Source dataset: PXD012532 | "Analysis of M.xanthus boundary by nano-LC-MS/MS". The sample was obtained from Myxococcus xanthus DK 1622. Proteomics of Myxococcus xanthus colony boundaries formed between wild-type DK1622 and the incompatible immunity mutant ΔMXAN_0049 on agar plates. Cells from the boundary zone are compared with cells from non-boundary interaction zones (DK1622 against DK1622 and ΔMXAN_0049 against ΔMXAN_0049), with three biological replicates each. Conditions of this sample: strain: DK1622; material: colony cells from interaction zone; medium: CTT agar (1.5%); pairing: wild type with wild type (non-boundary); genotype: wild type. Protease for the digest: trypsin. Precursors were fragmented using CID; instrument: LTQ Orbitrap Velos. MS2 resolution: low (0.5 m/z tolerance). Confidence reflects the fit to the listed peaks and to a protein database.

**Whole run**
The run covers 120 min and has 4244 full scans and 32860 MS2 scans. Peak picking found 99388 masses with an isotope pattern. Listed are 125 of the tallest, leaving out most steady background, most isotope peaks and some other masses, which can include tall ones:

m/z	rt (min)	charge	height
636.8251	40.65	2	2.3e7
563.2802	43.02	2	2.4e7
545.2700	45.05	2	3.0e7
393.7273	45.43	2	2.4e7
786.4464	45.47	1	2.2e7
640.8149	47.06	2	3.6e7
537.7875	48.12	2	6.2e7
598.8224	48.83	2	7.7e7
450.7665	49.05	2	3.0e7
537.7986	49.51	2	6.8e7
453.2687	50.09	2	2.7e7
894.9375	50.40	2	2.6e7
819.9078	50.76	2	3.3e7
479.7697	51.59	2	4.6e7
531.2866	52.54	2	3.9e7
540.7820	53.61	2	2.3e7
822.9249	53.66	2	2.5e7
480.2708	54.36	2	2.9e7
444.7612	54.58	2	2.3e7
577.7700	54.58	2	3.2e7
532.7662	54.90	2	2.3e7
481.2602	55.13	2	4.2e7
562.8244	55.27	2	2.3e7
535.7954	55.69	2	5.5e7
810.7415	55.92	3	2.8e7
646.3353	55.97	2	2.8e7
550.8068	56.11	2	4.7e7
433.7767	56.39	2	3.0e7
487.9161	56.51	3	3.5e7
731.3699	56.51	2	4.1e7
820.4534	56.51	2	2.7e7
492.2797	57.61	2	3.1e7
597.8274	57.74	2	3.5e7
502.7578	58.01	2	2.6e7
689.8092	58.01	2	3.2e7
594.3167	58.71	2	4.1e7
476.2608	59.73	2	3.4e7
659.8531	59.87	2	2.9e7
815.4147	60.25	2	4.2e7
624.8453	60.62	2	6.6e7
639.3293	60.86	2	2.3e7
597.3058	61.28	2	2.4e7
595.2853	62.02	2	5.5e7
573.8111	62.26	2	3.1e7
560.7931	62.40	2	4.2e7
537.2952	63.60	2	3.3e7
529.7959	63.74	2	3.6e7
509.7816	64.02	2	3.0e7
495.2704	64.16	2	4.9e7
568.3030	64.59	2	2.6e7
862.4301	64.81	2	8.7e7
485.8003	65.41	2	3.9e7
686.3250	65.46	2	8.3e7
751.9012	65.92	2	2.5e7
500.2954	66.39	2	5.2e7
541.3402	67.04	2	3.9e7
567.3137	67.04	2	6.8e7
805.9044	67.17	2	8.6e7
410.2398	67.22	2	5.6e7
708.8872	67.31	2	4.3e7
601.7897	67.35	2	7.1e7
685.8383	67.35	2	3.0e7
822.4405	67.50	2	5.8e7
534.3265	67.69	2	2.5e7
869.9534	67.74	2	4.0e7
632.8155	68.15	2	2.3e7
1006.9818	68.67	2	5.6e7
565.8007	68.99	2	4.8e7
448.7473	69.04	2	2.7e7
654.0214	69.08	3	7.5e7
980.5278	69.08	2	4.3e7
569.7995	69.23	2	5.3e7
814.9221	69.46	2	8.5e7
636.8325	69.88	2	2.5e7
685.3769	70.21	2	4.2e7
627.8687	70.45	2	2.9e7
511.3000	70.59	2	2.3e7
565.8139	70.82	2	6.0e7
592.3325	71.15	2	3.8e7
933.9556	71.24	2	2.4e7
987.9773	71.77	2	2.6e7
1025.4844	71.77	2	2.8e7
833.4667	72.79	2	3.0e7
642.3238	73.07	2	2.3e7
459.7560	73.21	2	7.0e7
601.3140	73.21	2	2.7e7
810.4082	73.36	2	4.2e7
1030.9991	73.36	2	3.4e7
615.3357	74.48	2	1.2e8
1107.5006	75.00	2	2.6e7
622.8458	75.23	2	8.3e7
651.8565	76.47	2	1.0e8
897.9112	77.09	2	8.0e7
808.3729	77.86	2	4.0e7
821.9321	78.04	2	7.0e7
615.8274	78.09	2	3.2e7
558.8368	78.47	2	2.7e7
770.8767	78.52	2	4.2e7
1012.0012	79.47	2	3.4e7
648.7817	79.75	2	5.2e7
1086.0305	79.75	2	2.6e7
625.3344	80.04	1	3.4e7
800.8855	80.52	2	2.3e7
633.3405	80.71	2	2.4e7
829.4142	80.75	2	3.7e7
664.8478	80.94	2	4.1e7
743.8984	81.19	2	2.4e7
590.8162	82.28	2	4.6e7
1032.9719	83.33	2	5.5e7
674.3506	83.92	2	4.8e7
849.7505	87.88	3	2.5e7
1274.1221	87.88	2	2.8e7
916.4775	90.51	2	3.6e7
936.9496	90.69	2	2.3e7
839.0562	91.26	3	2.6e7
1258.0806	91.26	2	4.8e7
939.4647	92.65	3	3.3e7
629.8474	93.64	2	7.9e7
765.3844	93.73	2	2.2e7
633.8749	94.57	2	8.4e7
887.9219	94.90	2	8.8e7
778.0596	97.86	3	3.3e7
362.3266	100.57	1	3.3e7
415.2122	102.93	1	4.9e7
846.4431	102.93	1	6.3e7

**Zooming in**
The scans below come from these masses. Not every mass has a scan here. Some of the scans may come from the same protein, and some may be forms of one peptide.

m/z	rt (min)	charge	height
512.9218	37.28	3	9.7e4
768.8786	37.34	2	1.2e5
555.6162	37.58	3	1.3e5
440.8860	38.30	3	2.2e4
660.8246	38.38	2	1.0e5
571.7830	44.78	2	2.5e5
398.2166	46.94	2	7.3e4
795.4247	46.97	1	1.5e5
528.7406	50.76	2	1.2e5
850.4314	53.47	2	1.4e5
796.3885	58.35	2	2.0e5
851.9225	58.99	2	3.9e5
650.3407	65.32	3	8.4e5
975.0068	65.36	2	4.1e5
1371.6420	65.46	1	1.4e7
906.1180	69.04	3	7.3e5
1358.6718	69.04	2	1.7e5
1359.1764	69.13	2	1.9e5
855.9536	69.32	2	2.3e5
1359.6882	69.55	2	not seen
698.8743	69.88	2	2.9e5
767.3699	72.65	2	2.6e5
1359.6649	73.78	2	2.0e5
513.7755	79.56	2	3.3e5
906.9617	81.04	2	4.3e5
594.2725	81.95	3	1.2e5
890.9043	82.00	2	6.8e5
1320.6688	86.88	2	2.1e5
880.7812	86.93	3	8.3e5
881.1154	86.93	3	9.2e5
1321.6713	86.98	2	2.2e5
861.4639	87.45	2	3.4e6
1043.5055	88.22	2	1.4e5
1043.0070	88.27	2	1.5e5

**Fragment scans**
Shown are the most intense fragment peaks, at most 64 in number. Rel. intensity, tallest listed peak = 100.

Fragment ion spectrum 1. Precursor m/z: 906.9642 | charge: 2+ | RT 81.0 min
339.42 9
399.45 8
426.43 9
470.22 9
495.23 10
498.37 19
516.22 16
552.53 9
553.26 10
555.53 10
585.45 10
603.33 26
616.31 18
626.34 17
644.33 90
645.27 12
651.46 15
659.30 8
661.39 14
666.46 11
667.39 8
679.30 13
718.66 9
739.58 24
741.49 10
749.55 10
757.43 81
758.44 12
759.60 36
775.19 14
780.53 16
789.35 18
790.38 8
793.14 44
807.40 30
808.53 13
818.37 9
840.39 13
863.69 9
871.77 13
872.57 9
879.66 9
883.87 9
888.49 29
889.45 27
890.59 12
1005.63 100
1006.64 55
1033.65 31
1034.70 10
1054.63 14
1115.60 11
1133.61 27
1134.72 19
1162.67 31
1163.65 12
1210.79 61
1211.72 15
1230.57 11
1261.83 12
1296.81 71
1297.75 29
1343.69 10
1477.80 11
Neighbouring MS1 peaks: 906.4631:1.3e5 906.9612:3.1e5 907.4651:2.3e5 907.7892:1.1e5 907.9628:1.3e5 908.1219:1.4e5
Peak identities: [(603.33, "y_6"), (759.60, "y_7 +R"), (1115.60, "y_10 +NEI"), (1230.57, "y_11 +D"), (1343.69, "y_12 +L"), (470.22, "b_4"), (1054.63, "b_9"), (1210.79, "b_10 +R"), (1477.80, "b_13 +PAV"), (775.19, "b_14^2+ +A"), (585.45, "y_6-18"), (741.49, "y_7-18"), (339.42, "b_3-18"), (555.53, "a_5"), (1211.72, "b_10 M+1")]
Possible sequences:
  IQDILDNEIRPAVAMD: 95%
From: NifU family protein (MXAN_6021, Q1CZL7)

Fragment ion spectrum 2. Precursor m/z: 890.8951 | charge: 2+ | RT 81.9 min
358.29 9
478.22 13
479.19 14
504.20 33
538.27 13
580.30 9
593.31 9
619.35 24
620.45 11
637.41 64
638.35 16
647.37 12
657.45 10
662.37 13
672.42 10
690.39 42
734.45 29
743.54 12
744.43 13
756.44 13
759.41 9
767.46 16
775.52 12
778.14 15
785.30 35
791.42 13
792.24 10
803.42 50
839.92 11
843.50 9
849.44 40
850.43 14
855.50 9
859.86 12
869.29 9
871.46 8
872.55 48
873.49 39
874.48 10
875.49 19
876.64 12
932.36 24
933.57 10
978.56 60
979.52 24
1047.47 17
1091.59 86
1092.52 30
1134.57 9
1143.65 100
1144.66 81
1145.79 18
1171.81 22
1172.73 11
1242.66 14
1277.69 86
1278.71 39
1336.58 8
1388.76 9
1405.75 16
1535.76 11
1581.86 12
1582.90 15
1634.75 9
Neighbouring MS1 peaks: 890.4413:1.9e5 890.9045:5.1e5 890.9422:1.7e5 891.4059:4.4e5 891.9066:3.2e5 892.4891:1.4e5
Peak identities: [(647.37, "y_6"), (734.45, "y_7 +S"), (849.44, "y_8 +D"), (978.56, "y_9 +E"), (1091.59, "y_10 +L"), (1277.69, "y_11 +W"), (1405.75, "y_12 +Q"), (504.20, "b_4"), (690.39, "b_5 +W"), (803.42, "b_6 +L"), (932.36, "b_7 +E"), (1047.47, "b_8 +D"), (1134.57, "b_9 +S"), (1336.58, "b_11 +SD"), (1535.76, "b_13 +AQ"), (1634.75, "b_14 +V"), (358.29, "b_3-18"), (672.42, "b_5-18"), (662.37, "a_5"), (775.52, "a_6"), (785.30, "y_13^2+ or b_6-18"), (850.43, "y_8 M+1"), (979.52, "y_9 M+1"), (1092.52, "y_10 M+1"), (1278.71, "y_11 M+1")]
Possible sequences:
  DPYQWLEDSSDAQVK: 90%
From: prolyl oligopeptidase (MXAN_3129, Q1D7P1)

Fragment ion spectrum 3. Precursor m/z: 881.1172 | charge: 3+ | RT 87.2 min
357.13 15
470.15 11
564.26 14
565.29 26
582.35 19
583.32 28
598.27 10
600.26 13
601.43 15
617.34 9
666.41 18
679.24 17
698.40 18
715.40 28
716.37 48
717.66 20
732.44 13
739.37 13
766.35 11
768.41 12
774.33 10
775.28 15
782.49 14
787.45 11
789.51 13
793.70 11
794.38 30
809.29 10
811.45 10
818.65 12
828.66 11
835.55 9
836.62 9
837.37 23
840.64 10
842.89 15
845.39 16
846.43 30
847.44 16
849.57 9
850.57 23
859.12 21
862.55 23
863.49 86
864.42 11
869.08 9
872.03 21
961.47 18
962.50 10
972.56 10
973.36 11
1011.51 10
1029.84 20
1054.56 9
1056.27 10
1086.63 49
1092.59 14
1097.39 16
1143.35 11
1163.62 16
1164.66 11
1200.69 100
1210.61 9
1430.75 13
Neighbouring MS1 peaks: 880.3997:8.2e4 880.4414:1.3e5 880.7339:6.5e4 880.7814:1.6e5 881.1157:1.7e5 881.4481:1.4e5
Peak identities: [(617.34, "y_5"), (732.44, "y_6 +D"), (789.51, "y_7 +G"), (846.43, "y_8 +G"), (961.47, "y_9 +D"), (1092.59, "y_10 +M"), (1163.62, "y_11 +A"), (582.35, "y_11^2+"), (1430.75, "y_14 +PAV"), (794.38, "y_15^2+ +R"), (850.57, "y_16^2+ +I"), (972.56, "y_18^2+ +N[Deamidated]E"), (1086.63, "y_20^2+ +LD"), (1143.35, "y_21^2+ +I"), (1200.69, "y_22^2+ +D"), (357.13, "b_3 +IQD"), (583.32, "b_5 +IL"), (698.40, "b_6 +D"), (715.40, "y_6-17"), (847.44, "y_8 M+1"), (962.50, "y_9 M+1"), (1164.66, "y_11 M+1")]
Possible sequences:
  IQDILDN[Deamidated]EIRPAVAMDGGDITLDR: 35%
  none of these: 65%
From: NifU family protein (MXAN_6021, Q1CZL7), if the peptide is right

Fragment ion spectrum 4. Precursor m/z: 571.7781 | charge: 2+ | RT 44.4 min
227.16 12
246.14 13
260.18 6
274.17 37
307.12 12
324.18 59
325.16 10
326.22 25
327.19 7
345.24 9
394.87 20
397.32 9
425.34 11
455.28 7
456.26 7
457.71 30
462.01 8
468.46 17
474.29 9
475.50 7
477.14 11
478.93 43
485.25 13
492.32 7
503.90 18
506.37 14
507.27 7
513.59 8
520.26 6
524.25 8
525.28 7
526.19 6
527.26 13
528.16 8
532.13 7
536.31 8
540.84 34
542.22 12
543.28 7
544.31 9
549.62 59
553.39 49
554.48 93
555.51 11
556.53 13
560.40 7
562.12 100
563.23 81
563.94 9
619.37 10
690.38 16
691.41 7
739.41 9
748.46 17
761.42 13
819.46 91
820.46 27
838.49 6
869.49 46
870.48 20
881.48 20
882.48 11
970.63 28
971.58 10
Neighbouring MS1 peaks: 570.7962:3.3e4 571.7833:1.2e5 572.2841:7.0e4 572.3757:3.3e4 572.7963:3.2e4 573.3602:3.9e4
Peak identities: [(619.37, "y_6"), (748.46, "y_7 +E"), (819.46, "y_8 +A"), (478.93, "y_9^2+ +H"), (324.18, "b_2 +WH"), (524.25, "b_4 +AE"), (345.24, "y_3-17"), (544.31, "y_5-18"), (820.46, "y_8 M+1")]
Possible sequences:
  WHAEGSLTNK: 90%
From: prolyl oligopeptidase (MXAN_3129, Q1D7P1)

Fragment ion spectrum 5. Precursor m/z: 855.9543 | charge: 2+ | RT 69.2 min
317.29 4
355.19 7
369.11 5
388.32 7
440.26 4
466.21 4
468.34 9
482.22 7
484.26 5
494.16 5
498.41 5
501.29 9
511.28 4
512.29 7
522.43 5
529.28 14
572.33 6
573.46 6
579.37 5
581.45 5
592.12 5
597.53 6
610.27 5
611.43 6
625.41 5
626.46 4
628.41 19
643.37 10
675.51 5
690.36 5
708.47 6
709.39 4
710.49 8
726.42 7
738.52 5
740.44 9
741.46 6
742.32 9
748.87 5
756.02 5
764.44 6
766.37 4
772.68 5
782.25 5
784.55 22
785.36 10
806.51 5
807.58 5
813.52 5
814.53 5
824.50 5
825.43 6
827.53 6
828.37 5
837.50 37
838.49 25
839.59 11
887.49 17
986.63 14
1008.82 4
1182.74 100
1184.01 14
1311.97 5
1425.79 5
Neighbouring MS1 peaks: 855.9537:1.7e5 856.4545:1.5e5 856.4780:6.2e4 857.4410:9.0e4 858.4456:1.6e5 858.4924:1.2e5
Peak identities: [(317.29, "y_3 +AAR"), (388.32, "y_4 +A"), (572.33, "y_6 +AL"), (643.37, "y_7 +A"), (887.49, "y_9 +DE"), (986.63, "y_10 +V"), (1182.74, "y_12 +PV"), (1425.79, "y_14 +NE"), (748.87, "y_15^2+ +A"), (529.28, "b_5"), (824.50, "b_8 +PVV"), (484.26, "y_5-17"), (625.41, "y_7-18"), (511.28, "b_5-18"), (512.29, "b_5-17"), (708.47, "b_7-17"), (806.51, "b_8-18"), (501.29, "y_5 or a_5")]
Possible sequences:
  LTANEPVVDEAALAAAR: 99%
From: NifU family protein (MXAN_6021, Q1CZL7)

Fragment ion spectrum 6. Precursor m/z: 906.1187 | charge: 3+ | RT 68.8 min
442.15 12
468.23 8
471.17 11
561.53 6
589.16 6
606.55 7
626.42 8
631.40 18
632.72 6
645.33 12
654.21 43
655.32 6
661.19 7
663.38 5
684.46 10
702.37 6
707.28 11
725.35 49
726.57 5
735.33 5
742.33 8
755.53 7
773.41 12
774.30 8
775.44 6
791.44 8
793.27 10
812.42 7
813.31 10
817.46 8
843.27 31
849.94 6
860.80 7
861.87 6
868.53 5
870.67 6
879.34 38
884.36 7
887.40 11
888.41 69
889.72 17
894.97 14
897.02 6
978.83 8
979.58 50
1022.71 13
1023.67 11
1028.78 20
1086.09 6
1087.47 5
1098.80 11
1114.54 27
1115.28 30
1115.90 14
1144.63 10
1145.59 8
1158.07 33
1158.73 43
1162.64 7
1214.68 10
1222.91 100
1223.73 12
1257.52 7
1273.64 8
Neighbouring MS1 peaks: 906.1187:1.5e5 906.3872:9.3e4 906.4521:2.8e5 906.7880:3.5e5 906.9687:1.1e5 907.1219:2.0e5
Peak identities: [(812.42, "y_7"), (1022.71, "y_9 +PL"), (879.34, "y_16^2+"), (978.83, "y_18^2+ +TV"), (1028.78, "y_19^2+ +V"), (1086.09, "y_20^2+ +D"), (1158.07, "y_22^2+ +SG"), (1222.91, "y_23^2+ +E"), (661.19, "b_7"), (755.53, "b_15^2+"), (471.17, "b_5-18"), (742.33, "b_8-18"), (887.40, "b_18-18^2+"), (843.27, "b_9-18 or y_24-18^3+")]
Possible sequences:
  NGTESGDVTVYDVATGKPLPNETVPR: 90%
From: prolyl oligopeptidase (MXAN_3129, Q1D7P1)

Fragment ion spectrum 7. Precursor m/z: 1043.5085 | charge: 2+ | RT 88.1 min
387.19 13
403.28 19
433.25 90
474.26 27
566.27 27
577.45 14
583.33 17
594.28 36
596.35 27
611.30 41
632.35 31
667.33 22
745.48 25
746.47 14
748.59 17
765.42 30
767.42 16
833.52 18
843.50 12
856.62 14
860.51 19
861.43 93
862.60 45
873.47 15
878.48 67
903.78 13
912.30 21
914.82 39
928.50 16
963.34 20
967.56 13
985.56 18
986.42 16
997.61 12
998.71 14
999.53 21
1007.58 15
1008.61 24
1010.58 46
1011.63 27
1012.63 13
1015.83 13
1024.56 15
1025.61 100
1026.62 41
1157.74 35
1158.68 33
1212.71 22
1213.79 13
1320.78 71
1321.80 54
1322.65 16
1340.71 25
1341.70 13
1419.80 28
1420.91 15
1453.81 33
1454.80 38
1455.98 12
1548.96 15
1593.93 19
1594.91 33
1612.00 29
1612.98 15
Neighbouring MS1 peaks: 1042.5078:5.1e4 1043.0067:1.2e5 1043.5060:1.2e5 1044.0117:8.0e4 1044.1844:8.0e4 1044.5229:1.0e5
Peak identities: [(474.26, "y_4"), (632.35, "y_6 +GT"), (745.48, "y_7 +L"), (873.47, "y_8 +Q"), (1010.58, "y_9 +H"), (1157.74, "y_10 +F"), (1320.78, "y_11 +Y"), (1419.80, "y_12 +V"), (912.30, "y_15^2+ +FQQ"), (985.56, "y_16^2+ +F"), (765.42, "b_6"), (928.50, "b_7 +Y"), (1212.71, "b_9 +FH"), (1340.71, "b_10 +Q"), (1453.81, "b_11 +L"), (746.47, "y_7 M+1"), (1011.63, "y_9 M+1"), (1213.79, "b_9 M+1"), (1321.80, "y_11 M+1"), (1341.70, "b_10 M+1"), (1420.91, "y_12 M+1")]
Possible sequences:
  DFFQQVYFHQLGTPTEK isolated at M+1: 99%
From: prolyl oligopeptidase (MXAN_3129, Q1D7P1)

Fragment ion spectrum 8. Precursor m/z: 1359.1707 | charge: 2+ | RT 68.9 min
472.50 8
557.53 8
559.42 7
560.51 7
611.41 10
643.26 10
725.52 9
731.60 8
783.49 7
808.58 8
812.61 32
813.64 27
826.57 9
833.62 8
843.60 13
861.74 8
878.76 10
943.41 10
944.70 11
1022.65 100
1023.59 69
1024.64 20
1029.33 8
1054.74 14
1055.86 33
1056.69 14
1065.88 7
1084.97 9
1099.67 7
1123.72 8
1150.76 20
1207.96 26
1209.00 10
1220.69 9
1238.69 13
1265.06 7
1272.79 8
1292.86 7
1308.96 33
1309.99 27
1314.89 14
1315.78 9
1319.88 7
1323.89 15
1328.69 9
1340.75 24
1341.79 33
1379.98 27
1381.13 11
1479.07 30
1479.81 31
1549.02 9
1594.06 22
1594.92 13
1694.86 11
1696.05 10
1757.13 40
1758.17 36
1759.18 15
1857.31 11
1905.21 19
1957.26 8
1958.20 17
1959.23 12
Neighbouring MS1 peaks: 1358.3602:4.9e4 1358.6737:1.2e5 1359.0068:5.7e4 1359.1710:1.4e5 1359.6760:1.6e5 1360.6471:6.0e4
Peak identities: [(1479.81, "y_14"), (1857.31, "y_17 +VYD"), (1958.20, "y_18 +T"), (1029.33, "y_19^2+ +V"), (861.74, "b_9"), (1123.72, "b_11 +VY"), (1238.69, "b_12 +D"), (1694.86, "b_17"), (1905.21, "b_19 +PL"), (1292.86, "y_12-17"), (731.60, "y_14-18^2+"), (1265.06, "y_24-18^2+"), (643.26, "b_7-18"), (843.60, "b_9-18"), (943.41, "b_10-17"), (1220.69, "b_12-18"), (1319.88, "b_13-18"), (1549.02, "b_16-18"), (833.62, "a_9"), (1696.05, "b_17 M+1"), (1959.23, "y_18 M+1")]
Possible sequences:
  NGTESGDVTVYDVATGKPLPN[Deamidated]ETVPR: 45%
  NGTESGDVTVYDVATGKPLPNETVPR isolated at M+1: 35%
  none of these: 20%
From: prolyl oligopeptidase (MXAN_3129, Q1D7P1), if the peptide is right

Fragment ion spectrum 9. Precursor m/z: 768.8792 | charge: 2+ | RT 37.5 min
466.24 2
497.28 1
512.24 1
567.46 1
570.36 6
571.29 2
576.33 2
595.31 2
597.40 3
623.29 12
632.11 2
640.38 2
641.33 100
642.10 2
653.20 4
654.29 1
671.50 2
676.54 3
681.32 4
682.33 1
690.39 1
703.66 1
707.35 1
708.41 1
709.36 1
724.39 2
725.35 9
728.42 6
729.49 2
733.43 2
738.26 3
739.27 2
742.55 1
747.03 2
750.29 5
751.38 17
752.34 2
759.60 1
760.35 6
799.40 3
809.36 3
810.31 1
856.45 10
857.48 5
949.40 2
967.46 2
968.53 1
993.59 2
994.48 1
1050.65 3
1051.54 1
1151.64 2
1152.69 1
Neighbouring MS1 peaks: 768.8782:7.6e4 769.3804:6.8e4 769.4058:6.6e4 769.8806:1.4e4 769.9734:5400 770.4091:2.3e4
Peak identities: [(570.36, "y_5"), (728.42, "y_7 +GT"), (799.40, "y_8 +A"), (856.45, "y_9 +G"), (993.59, "y_10 +H"), (1050.65, "y_11 +G"), (576.33, "y_12^2+ +T"), (676.54, "y_14^2+ +AE"), (733.43, "y_15^2+ +N"), (681.32, "b_7"), (738.26, "b_8 +G"), (809.36, "b_9 +A"), (571.29, "y_5 M+1"), (682.33, "b_7 M+1"), (729.49, "y_7 M+1"), (810.31, "b_9 M+1"), (857.48, "y_9 M+1"), (994.48, "y_10 M+1"), (1051.54, "y_11 M+1")]
Possible sequences:
  ANAETGHGAGTPLNAR: 99%
From: prolyl oligopeptidase (MXAN_3129, Q1D7P1)

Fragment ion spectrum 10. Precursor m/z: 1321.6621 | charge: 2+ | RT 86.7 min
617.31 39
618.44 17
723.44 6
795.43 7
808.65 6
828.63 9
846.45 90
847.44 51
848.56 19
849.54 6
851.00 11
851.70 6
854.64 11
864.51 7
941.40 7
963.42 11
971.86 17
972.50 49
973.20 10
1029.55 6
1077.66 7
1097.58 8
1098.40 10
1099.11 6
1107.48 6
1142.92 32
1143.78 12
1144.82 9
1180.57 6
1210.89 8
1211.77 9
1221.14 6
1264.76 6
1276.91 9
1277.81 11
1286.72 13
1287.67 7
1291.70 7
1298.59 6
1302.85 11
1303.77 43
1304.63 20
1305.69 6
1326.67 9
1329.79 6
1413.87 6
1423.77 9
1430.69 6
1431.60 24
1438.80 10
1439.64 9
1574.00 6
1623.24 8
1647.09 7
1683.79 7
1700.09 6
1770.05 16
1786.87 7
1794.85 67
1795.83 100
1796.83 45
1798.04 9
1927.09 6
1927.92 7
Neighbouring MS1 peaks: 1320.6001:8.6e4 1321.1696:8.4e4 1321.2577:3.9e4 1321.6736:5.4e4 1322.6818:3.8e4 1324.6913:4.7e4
Peak identities: [(617.31, "y_5"), (846.45, "y_8 +GGD"), (1430.69, "y_14"), (972.50, "y_18^2+"), (1142.92, "y_21^2+ +ILD"), (1264.76, "y_23^2+ +QD"), (1211.77, "b_10"), (1795.83, "b_16"), (963.42, "y_18-18^2+"), (1077.66, "y_20-18^2+"), (795.43, "b_7-18"), (1291.70, "b_11-17"), (618.44, "y_5 M+1"), (847.44, "y_8 M+1"), (1796.83, "b_16 M+1")]
Possible sequences:
  IQDILDN[Deamidated]EIRPAVAMDGGDITLDR isolated at M+1: 50%
  IQDILDNEIRPAVAMDGGDITLDR isolated at M+2: 15%
  IQ[Deamidated]DILDNEIRPAVAMDGGDITLDR isolated at M+1: 15%
  none of these: 20%
From: NifU family protein (MXAN_6021, Q1CZL7), if the peptide is right

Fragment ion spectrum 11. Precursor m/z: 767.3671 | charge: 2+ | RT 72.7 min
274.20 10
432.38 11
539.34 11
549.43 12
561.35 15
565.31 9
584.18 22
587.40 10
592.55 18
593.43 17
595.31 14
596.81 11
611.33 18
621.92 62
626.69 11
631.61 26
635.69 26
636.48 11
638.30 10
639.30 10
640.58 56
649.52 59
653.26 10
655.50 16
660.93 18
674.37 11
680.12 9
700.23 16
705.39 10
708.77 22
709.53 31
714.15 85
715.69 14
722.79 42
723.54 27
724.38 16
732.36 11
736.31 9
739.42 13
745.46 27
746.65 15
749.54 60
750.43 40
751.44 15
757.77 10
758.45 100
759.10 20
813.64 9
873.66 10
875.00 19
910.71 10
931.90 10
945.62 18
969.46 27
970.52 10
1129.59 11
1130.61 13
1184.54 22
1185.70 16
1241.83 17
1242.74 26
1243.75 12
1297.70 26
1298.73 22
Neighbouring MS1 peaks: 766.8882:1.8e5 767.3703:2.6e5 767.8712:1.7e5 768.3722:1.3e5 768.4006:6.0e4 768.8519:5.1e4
Peak identities: [(565.31, "y_6"), (1129.59, "y_12"), (969.46, "b_10"), (1184.54, "b_13 +GGT"), (1297.70, "b_14 +L"), (649.52, "b_14^2+"), (722.79, "b_15^2+ +F"), (758.45, "parent-18^2+"), (970.52, "b_10 M+1"), (1185.70, "b_13 M+1"), (1298.73, "b_14 M+1")]
Possible sequences:
  SPGYGGLHEAGGTLFA: 60%
  none of these: 40%
From: prolyl oligopeptidase (MXAN_3129, Q1D7P1), if the peptide is right

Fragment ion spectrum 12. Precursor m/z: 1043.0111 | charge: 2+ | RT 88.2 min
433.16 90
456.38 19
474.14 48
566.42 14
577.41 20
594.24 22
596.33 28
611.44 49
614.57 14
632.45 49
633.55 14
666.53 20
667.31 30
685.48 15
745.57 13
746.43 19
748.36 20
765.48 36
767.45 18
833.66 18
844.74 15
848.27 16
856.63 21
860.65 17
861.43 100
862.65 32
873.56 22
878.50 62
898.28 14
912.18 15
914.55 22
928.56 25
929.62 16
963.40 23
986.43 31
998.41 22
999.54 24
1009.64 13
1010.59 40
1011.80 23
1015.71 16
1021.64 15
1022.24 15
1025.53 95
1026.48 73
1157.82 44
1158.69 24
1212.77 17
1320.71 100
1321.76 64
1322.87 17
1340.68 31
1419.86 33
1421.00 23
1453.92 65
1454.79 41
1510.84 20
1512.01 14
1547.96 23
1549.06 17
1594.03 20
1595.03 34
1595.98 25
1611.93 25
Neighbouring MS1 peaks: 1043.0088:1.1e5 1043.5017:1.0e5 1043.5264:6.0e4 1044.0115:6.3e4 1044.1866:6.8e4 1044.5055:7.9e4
Peak identities: [(474.14, "y_4"), (632.45, "y_6 +GT"), (745.57, "y_7 +L"), (873.56, "y_8 +Q"), (1010.59, "y_9 +H"), (1157.82, "y_10 +F"), (1320.71, "y_11 +Y"), (1419.86, "y_12 +V"), (1547.96, "y_13 +Q"), (912.18, "y_15^2+ +FQ"), (666.53, "b_5"), (765.48, "b_6 +V"), (928.56, "b_7 +Y"), (1212.77, "b_9 +FH"), (1340.68, "b_10 +Q"), (1453.92, "b_11 +L"), (1510.84, "b_12 +G"), (1611.93, "b_13 +T"), (456.38, "y_4-18"), (856.63, "y_8-17"), (748.36, "b_6-17"), (633.55, "y_6 M+1"), (929.62, "b_7 M+1"), (1158.69, "y_10 M+1"), (1321.76, "y_11 M+1"), (1421.00, "y_12 M+1"), (1454.79, "b_11 M+1"), (1512.01, "b_12 M+1"), (1549.06, "y_13 M+1")]
Possible sequences:
  DFFQQVYFHQLGTPTEK: 99%
From: prolyl oligopeptidase (MXAN_3129, Q1D7P1)

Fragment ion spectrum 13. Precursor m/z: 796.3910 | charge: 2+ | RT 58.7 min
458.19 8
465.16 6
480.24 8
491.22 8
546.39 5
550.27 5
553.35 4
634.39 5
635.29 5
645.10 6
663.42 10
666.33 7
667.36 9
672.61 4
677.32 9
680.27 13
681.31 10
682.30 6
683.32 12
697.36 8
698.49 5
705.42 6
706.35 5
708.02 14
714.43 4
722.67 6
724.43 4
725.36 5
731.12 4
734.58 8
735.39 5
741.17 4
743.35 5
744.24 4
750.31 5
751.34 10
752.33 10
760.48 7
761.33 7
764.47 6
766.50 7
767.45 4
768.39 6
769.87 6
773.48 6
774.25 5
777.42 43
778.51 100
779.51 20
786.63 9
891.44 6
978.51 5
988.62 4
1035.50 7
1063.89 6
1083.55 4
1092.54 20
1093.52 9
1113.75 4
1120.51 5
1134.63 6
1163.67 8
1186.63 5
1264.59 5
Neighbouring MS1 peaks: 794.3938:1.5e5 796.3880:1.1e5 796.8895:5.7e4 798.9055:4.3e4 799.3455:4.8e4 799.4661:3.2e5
Peak identities: [(491.22, "y_5"), (677.32, "y_6 +W"), (778.51, "y_7 +T"), (891.44, "y_8 +L"), (978.51, "y_9 +S"), (1035.50, "y_10 +G"), (1092.54, "y_11 +G"), (1163.67, "y_12 +A"), (1264.59, "y_13 +T"), (761.33, "y_7-17"), (683.32, "b_9-18"), (1083.55, "b_12-18"), (779.51, "y_7 M+1"), (1093.52, "y_11 M+1")]
Possible sequences:
  VNGGTAGGSLTWTADGK: 99%
From: prolyl oligopeptidase (MXAN_3129, Q1D7P1)

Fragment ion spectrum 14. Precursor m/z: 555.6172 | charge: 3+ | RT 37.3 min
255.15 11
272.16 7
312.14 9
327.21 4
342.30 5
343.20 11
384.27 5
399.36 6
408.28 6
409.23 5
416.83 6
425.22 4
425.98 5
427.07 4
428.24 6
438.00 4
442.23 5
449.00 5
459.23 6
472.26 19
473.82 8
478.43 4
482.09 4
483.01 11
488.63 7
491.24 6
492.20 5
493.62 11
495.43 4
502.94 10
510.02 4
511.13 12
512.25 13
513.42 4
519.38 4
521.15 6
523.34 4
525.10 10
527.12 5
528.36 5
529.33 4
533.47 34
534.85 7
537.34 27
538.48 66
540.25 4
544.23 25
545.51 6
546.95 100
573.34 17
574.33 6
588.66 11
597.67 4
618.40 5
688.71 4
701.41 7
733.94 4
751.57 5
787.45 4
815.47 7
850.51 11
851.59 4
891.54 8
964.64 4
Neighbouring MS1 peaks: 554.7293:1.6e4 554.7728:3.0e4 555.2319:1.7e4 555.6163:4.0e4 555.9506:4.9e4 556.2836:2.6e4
Peak identities: no ion series assigned
Possible sequences: no reliable match

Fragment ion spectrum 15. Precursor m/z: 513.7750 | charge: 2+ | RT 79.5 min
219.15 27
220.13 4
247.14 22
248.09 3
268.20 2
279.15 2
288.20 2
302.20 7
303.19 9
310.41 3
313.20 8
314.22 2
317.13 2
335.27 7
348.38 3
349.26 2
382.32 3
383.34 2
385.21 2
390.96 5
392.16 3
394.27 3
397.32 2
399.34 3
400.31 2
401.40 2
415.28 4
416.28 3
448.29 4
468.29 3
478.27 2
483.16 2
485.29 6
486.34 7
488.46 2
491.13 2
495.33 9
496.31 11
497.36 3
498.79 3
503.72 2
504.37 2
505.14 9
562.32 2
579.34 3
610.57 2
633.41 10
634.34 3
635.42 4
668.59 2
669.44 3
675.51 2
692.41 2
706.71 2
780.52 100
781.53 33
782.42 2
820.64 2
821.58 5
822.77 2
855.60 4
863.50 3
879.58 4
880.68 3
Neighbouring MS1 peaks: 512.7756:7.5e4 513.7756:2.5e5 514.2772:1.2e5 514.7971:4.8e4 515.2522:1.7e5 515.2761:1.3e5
Peak identities: [(335.27, "y_3 +GMK"), (448.29, "y_4 +L"), (633.41, "y_6 +NA"), (780.52, "y_7 +F"), (879.58, "y_8 +V"), (247.14, "b_2 +FV"), (394.27, "b_3 +F"), (579.34, "b_5 +NA"), (692.41, "b_6 +L"), (562.32, "b_5-17"), (863.50, "b_8-17"), (219.15, "a_2"), (505.14, "parent-18^2+"), (634.34, "y_6 M+1"), (781.53, "y_7 M+1")]
Possible sequences:
  FVFNALGMK: 99%
From: prolyl oligopeptidase (MXAN_3129, Q1D7P1)

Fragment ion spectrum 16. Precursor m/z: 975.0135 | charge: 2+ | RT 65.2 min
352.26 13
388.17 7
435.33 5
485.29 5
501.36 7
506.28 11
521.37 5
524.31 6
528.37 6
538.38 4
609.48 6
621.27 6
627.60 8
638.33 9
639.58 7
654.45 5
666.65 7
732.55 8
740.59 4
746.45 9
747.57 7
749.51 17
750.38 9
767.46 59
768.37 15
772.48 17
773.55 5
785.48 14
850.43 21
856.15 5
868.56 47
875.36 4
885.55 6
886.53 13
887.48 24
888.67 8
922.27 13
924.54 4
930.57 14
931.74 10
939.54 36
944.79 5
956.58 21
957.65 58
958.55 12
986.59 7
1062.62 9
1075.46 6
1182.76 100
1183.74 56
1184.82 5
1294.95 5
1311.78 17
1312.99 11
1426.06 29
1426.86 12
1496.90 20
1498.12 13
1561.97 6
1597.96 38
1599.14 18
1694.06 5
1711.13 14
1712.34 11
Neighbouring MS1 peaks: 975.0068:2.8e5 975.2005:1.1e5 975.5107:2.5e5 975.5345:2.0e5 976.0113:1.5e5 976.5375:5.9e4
Against scan 5, this peptide measures about 238.12 Da heavier. Shared peaks include that scan's y_4, y_9, y_10 and y_12. Moved by the same mass: that scan's b_5 to 767.46 (b_7 here), b_8 to 1062.62 (b_10 here).
Peak identities: [(388.17, "y_4"), (501.36, "y_5 +L"), (772.48, "y_8 +EAA"), (887.48, "y_9 +D"), (986.59, "y_10 +V"), (1182.76, "y_12 +PV"), (1311.78, "y_13 +E"), (1496.90, "y_15 +AN"), (1597.96, "y_16 +T"), (1711.13, "y_17 +L"), (856.15, "y_17^2+"), (924.54, "y_18^2+ +H"), (352.26, "b_3 +THL"), (524.31, "b_5 +TA"), (638.33, "b_6 +N"), (767.46, "b_7 +E"), (1062.62, "b_10 +PVV"), (1561.97, "b_15"), (1694.06, "y_17-17"), (435.33, "b_4-18"), (506.28, "b_5-18"), (621.27, "b_6-17"), (768.37, "b_7 M+1"), (773.55, "y_8 M+1"), (888.67, "y_9 M+1"), (1183.74, "y_12 M+1"), (1599.14, "y_16 M+1")]
Possible sequences:
  THLTANEPVVDEAALAAAR: 99%
From: NifU family protein (MXAN_6021, Q1CZL7)

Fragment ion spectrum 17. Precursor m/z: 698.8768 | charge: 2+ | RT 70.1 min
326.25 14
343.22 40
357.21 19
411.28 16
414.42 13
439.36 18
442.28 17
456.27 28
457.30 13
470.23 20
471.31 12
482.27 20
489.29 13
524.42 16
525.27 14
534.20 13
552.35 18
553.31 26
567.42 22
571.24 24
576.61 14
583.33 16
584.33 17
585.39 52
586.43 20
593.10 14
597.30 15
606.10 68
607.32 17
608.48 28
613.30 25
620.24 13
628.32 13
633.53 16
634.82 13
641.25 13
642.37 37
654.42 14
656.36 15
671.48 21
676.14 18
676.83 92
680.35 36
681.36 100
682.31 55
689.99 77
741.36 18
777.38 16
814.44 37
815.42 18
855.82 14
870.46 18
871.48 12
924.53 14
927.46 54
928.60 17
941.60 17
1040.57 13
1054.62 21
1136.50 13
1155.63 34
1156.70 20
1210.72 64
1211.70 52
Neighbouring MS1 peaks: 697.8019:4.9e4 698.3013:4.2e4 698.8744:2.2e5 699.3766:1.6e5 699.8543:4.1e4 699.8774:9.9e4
Compared with scan 1, the neutral mass is about 416.17 Da lighter. Shared peaks include that scan's b_4, b_9 and b_10. Moved by the same mass: that scan's y_7 to 343.22 (y_3 here), y_11 to 814.44 (y_7 here), y_12 to 927.46 (y_8 here).
Peak identities: [(343.22, "y_3 +RPA"), (456.27, "y_4 +I"), (585.39, "y_5 +E"), (814.44, "y_7 +DN"), (927.46, "y_8 +L"), (1040.57, "y_9 +I"), (1155.63, "y_10 +D"), (642.37, "y_11^2+ +Q"), (357.21, "b_3 +IQD"), (470.23, "b_4 +I"), (583.33, "b_5 +L"), (941.60, "b_8 +DNE"), (1054.62, "b_9 +I"), (1210.72, "b_10 +R"), (606.10, "b_10^2+"), (326.25, "y_3-17"), (680.35, "b_6-18"), (924.53, "b_8-17"), (442.28, "a_4"), (681.36, "b_6-17 or y_6-18"), (689.99, "parent-18^2+"), (586.43, "y_5 M+1"), (815.42, "y_7 M+1"), (928.60, "y_8 M+1"), (1156.70, "y_10 M+1"), (1211.70, "b_10 M+1")]
Possible sequences:
  IQDILDNEIRPA: 99%
From: NifU family protein (MXAN_6021, Q1CZL7)

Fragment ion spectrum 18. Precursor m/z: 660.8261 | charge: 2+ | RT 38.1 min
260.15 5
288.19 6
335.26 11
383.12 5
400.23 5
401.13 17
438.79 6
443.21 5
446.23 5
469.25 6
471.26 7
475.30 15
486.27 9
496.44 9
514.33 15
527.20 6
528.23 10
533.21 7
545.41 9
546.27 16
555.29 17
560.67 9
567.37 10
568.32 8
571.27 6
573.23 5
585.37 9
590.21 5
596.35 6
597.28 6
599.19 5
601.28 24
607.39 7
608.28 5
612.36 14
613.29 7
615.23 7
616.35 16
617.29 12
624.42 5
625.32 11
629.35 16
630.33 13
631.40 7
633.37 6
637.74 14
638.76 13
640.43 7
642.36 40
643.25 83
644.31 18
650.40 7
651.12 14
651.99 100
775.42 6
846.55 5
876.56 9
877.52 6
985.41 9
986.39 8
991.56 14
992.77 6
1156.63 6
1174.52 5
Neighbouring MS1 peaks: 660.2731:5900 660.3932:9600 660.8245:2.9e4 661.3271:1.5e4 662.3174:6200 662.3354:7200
Peak identities: [(475.30, "y_5"), (612.36, "y_6 +H"), (775.42, "y_7 +Y"), (876.56, "y_8 +T"), (438.79, "y_8^2+"), (991.56, "y_9 +D"), (496.44, "y_9^2+"), (596.35, "y_11^2+ +TV"), (546.27, "b_5"), (1174.52, "b_11"), (400.23, "y_4-18"), (528.23, "b_5-18"), (1156.63, "b_11-18"), (651.99, "parent-18^2+"), (613.29, "y_6 M+1"), (877.52, "y_8 M+1")]
Possible sequences:
  ETVDTYHGTAVK: 99%
From: prolyl oligopeptidase (MXAN_3129, Q1D7P1)

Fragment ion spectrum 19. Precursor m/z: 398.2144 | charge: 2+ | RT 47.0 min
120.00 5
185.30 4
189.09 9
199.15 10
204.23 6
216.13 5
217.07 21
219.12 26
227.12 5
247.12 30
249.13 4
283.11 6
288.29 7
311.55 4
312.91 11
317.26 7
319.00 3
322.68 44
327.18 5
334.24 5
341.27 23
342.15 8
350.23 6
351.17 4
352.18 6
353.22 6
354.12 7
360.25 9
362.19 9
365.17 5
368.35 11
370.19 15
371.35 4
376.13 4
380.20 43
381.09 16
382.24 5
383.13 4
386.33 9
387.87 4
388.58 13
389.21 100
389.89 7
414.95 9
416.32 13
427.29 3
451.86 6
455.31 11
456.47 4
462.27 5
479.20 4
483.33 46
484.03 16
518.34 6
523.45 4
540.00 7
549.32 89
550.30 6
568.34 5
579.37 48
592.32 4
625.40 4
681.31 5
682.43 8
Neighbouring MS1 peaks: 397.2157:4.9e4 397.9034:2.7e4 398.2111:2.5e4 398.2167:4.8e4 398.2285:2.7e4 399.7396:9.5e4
Peak identities: [(204.23, "y_2 +GK"), (317.26, "y_3 +L"), (416.32, "y_4 +V"), (579.37, "y_5 +Y"), (217.07, "b_2 +DT"), (380.20, "b_3 +Y"), (479.20, "b_4 +V"), (592.32, "b_5 +L"), (199.15, "b_2-18"), (362.19, "b_3-18"), (189.09, "a_2"), (352.18, "a_3"), (389.21, "parent-18^2+"), (381.09, "b_3 M+1")]
Possible sequences:
  DTYVLGK: 95%
From: prolyl oligopeptidase (MXAN_3129, Q1D7P1)

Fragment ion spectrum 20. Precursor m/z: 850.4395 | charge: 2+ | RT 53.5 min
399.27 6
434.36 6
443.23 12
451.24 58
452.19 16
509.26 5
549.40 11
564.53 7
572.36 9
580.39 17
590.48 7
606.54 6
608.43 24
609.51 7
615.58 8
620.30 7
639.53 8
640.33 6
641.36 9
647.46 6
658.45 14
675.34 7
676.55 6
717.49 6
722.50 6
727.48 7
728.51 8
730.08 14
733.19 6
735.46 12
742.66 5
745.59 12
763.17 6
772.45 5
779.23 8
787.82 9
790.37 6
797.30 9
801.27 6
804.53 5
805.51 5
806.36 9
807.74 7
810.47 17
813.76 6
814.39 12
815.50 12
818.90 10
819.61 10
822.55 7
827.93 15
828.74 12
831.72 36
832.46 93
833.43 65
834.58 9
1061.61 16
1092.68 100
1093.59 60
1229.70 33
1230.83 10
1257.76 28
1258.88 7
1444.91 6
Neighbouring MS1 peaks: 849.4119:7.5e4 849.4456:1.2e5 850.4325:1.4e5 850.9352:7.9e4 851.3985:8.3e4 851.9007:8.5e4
Peak identities: [(572.36, "y_6"), (735.46, "y_7 +Y"), (1092.68, "y_10 +PEM"), (1229.70, "y_11 +H"), (615.58, "y_11^2+"), (730.08, "y_13^2+ +TQ"), (608.43, "b_6"), (717.49, "y_7-18"), (590.48, "b_6-18"), (443.23, "a_5"), (580.39, "a_6"), (609.51, "b_6 M+1"), (1093.59, "y_10 M+1"), (1230.83, "y_11 M+1")]
Possible sequences:
  AAVTQHPEMYGAVVAR: 99%
From: prolyl oligopeptidase (MXAN_3129, Q1D7P1)

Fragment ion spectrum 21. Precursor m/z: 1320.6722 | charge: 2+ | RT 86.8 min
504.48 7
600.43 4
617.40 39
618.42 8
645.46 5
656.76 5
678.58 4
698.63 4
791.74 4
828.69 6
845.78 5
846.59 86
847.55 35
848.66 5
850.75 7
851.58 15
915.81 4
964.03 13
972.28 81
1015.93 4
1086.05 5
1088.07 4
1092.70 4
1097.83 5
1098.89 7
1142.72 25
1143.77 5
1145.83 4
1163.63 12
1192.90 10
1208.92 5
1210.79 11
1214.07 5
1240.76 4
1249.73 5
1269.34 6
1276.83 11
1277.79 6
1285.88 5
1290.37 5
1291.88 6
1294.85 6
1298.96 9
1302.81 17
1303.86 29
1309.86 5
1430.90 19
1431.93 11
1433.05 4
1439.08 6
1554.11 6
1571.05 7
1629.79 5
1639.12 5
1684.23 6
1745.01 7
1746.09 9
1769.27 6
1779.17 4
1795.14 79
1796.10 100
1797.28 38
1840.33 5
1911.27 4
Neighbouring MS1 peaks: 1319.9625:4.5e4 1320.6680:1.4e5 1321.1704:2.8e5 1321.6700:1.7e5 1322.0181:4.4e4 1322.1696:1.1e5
Peak identities: [(504.48, "y_4"), (617.40, "y_5 +I"), (846.59, "y_8 +GGD"), (1092.70, "y_10 +MD"), (1163.63, "y_11 +A"), (1430.90, "y_14 +PAV"), (850.75, "y_16^2+ +IR"), (972.28, "y_18^2+ +NE"), (1142.72, "y_21^2+ +ILD"), (698.63, "b_6"), (1210.79, "b_10"), (1795.14, "b_16"), (600.43, "y_5-17"), (828.69, "y_8-18"), (1192.90, "b_10-18"), (618.42, "y_5 M+1"), (847.55, "y_8 M+1"), (1431.93, "y_14 M+1"), (1796.10, "b_16 M+1")]
Possible sequences:
  IQDILDNEIRPAVAMDGGDITLDR: 90%
From: NifU family protein (MXAN_6021, Q1CZL7)

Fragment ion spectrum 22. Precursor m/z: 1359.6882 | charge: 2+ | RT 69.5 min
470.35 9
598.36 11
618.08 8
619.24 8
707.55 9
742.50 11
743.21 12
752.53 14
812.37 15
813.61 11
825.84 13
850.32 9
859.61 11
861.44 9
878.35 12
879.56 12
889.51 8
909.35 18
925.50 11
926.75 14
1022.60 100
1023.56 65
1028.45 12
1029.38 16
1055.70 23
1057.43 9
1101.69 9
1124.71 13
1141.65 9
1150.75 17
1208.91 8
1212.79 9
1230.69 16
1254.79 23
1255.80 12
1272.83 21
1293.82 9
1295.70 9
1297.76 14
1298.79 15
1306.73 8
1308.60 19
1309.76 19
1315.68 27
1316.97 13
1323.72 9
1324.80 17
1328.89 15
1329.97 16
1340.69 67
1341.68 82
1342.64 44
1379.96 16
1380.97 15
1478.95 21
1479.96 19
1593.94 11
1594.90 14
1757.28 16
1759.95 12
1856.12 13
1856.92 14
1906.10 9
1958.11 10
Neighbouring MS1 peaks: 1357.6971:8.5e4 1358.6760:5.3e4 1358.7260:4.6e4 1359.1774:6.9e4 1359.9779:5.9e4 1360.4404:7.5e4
Peak identities: [(812.37, "y_7"), (925.50, "y_8 +L"), (1022.60, "y_9 +P"), (1150.75, "y_10 +K"), (1308.60, "y_12 +TG"), (1379.96, "y_13 +A"), (1478.95, "y_14 +V"), (1593.94, "y_15 +D"), (1856.12, "y_17 +VY"), (861.44, "b_9"), (742.50, "b_8-18"), (743.21, "b_8-17"), (1023.56, "y_9 M+1"), (1380.97, "y_13 M+1"), (1479.96, "y_14 M+1"), (1594.90, "y_15 M+1")]
Possible sequences:
  NGTESGDVTVYDVATGKPLPNETVPR isolated at M+2: 70%
  N[Deamidated]GTESGDVTVYDVATGKPLPNETVPR isolated at M+1: 20%
From: prolyl oligopeptidase (MXAN_3129, Q1D7P1)

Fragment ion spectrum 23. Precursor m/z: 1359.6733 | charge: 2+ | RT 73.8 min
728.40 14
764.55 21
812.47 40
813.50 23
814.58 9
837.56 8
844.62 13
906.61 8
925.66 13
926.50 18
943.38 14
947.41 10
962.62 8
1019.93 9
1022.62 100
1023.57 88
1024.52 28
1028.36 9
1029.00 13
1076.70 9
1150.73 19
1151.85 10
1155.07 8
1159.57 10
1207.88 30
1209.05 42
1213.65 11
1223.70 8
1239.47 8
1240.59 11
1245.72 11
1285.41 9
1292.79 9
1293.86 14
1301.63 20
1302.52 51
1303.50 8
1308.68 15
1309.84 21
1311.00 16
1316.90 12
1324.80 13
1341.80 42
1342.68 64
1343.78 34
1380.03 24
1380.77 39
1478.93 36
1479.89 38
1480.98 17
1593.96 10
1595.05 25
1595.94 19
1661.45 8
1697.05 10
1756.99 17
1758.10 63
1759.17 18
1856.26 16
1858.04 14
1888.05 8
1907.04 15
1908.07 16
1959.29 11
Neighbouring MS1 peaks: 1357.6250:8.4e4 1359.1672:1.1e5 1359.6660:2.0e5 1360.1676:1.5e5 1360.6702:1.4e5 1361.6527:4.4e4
Peak identities: [(812.47, "y_7"), (925.66, "y_8 +L"), (1022.62, "y_9 +P"), (1150.73, "y_10 +K"), (1207.88, "y_11 +G"), (1308.68, "y_12 +T"), (1478.93, "y_14 +VA"), (1593.96, "y_15 +D"), (1756.99, "y_16 +Y"), (1301.63, "y_25^2+"), (1239.47, "b_12"), (1223.70, "b_24^2+"), (943.38, "b_10-18"), (1888.05, "b_19-18"), (813.50, "y_7 M+1"), (1151.85, "y_10 M+1"), (1479.89, "y_14 M+1")]
Possible sequences:
  N[Deamidated]GTESGDVTVYDVATGKPLPNETVPR isolated at M+1: 85%
  none of these: 15%
From: prolyl oligopeptidase (MXAN_3129, Q1D7P1)

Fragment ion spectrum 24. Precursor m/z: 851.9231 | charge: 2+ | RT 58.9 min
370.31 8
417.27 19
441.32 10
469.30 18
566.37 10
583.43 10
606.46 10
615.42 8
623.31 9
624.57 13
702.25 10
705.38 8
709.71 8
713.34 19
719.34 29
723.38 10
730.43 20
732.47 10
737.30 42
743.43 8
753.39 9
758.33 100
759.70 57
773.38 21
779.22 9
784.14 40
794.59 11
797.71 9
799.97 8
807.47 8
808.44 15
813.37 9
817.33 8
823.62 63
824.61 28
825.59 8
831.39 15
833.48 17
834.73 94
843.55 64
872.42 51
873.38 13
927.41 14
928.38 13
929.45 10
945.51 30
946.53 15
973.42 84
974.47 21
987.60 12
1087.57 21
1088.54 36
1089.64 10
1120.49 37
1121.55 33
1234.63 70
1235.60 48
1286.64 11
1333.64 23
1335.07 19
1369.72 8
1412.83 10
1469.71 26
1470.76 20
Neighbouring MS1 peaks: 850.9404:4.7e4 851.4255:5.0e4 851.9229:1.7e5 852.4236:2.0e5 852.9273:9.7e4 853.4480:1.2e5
Peak identities: [(417.27, "y_4"), (758.33, "y_7 +PED"), (872.42, "y_8 +N"), (973.42, "y_9 +T"), (1120.49, "y_10 +F"), (1234.63, "y_11 +N"), (1333.64, "y_12 +V"), (759.70, "y_15^2+ +GGA"), (370.31, "b_5"), (469.30, "b_6 +V"), (583.43, "b_7 +N"), (730.43, "b_8 +F"), (831.39, "b_9 +T"), (945.51, "b_10 +N"), (1286.64, "b_13 +PED"), (566.37, "b_7-17"), (713.34, "b_8-17"), (813.37, "b_9-18"), (927.41, "b_10-18"), (441.32, "a_6"), (873.38, "y_8 M+1"), (946.53, "b_10 M+1"), (974.47, "y_9 M+1"), (1121.55, "y_10 M+1"), (1235.60, "y_11 M+1")]
Possible sequences:
  LAGGAVNFTNPEDAQAK: 99%
From: NifU family protein (MXAN_6021, Q1CZL7)

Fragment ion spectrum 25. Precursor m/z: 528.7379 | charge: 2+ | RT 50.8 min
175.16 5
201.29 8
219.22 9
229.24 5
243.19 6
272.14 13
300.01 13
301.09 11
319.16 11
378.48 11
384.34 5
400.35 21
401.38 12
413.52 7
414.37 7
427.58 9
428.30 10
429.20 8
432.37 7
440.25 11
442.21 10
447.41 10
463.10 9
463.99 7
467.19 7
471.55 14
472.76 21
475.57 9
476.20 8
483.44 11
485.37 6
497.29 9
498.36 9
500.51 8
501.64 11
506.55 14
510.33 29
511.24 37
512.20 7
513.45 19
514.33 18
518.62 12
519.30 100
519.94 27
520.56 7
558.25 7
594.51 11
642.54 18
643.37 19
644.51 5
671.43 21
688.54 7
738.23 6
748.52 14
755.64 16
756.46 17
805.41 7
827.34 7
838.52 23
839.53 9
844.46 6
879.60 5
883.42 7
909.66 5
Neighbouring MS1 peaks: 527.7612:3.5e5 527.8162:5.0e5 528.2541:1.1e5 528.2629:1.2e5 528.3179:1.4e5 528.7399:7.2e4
Peak identities: [(175.16, "y_1 +R"), (319.16, "y_3 +SG"), (447.41, "y_4 +Q"), (838.52, "y_7 +DEF"), (219.22, "b_2 +FA"), (463.10, "b_4 +DE"), (738.23, "b_6 +FQ"), (519.30, "parent-18^2+"), (839.53, "y_7 M+1")]
Possible sequences:
  FADEFQSGR: 90%
From: Peptidyl-prolyl cis-trans isomerase (MXAN_3763, Q1D5X8)

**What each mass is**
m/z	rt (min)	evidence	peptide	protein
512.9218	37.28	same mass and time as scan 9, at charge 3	ANAETGHGAGTPLNAR	prolyl oligopeptidase (Q1D7P1)
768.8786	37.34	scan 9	ANAETGHGAGTPLNAR	prolyl oligopeptidase (Q1D7P1)
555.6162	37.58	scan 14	unknown	-
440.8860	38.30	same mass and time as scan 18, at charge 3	ETVDTYHGTAVK	prolyl oligopeptidase (Q1D7P1)
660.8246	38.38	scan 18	ETVDTYHGTAVK	prolyl oligopeptidase (Q1D7P1)
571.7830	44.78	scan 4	WHAEGSLTNK	prolyl oligopeptidase (Q1D7P1)
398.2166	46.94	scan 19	DTYVLGK	prolyl oligopeptidase (Q1D7P1)
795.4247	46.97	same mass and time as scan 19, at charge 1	DTYVLGK	prolyl oligopeptidase (Q1D7P1)
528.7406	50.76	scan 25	FADEFQSGR	Peptidyl-prolyl cis-trans isomerase (Q1D5X8)
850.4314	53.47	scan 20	AAVTQHPEMYGAVVAR	prolyl oligopeptidase (Q1D7P1)
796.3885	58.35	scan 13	VNGGTAGGSLTWTADGK	prolyl oligopeptidase (Q1D7P1)
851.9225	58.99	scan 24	LAGGAVNFTNPEDAQAK	NifU family protein (Q1CZL7)
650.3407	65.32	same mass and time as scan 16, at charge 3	THLTANEPVVDEAALAAAR	NifU family protein (Q1CZL7)
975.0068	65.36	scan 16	THLTANEPVVDEAALAAAR	NifU family protein (Q1CZL7)
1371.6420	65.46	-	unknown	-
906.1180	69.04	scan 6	NGTESGDVTVYDVATGKPLPNETVPR	prolyl oligopeptidase (Q1D7P1)
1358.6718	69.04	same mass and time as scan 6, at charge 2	NGTESGDVTVYDVATGKPLPNETVPR	prolyl oligopeptidase (Q1D7P1)
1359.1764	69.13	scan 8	NGTESGDVTVYDVATGKPLPN[Deamidated]ETVPR (only a guess)	prolyl oligopeptidase (Q1D7P1), if the peptide is right
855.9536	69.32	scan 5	LTANEPVVDEAALAAAR	NifU family protein (Q1CZL7)
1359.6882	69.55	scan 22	NGTESGDVTVYDVATGKPLPNETVPR isolated at M+2 (uncertain)	prolyl oligopeptidase (Q1D7P1)
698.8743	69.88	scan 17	IQDILDNEIRPA	NifU family protein (Q1CZL7)
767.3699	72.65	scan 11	SPGYGGLHEAGGTLFA (uncertain)	prolyl oligopeptidase (Q1D7P1), if the peptide is right
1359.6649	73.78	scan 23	N[Deamidated]GTESGDVTVYDVATGKPLPNETVPR isolated at M+1	prolyl oligopeptidase (Q1D7P1)
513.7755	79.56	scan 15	FVFNALGMK	prolyl oligopeptidase (Q1D7P1)
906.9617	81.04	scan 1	IQDILDNEIRPAVAMD	NifU family protein (Q1CZL7)
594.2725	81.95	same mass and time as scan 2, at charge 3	DPYQWLEDSSDAQVK	prolyl oligopeptidase (Q1D7P1)
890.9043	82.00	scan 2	DPYQWLEDSSDAQVK	prolyl oligopeptidase (Q1D7P1)
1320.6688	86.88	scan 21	IQDILDNEIRPAVAMDGGDITLDR	NifU family protein (Q1CZL7)
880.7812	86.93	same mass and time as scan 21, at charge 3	IQDILDNEIRPAVAMDGGDITLDR	NifU family protein (Q1CZL7)
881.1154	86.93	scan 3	IQDILDN[Deamidated]EIRPAVAMDGGDITLDR (only a guess)	NifU family protein (Q1CZL7), if the peptide is right
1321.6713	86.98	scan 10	IQDILDN[Deamidated]EIRPAVAMDGGDITLDR isolated at M+1 (uncertain)	NifU family protein (Q1CZL7), if the peptide is right
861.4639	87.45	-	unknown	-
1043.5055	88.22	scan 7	DFFQQVYFHQLGTPTEK isolated at M+1	prolyl oligopeptidase (Q1D7P1)
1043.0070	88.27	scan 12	DFFQQVYFHQLGTPTEK	prolyl oligopeptidase (Q1D7P1)

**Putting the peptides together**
- Scans 1, 5, 16, 17, 21 and 24: 6 peptides of NifU family protein (MXAN_6021, Q1CZL7). These scans cover residues 25-41, 87-105 and 120-143 of its 188 residues. Scans 3 and 10 may belong here too.
- Scans 2, 4, 6, 7, 9, 12, 13, 15, 18, 19, 20, 22 and 23: 10 peptides of prolyl oligopeptidase (MXAN_3129, Q1D7P1). These scans cover residues 45-71, 181-223, 242-265, 536-545, 584-599, 688-703 and 713-721 of its 735 residues. Scans 8 and 11 may belong here too.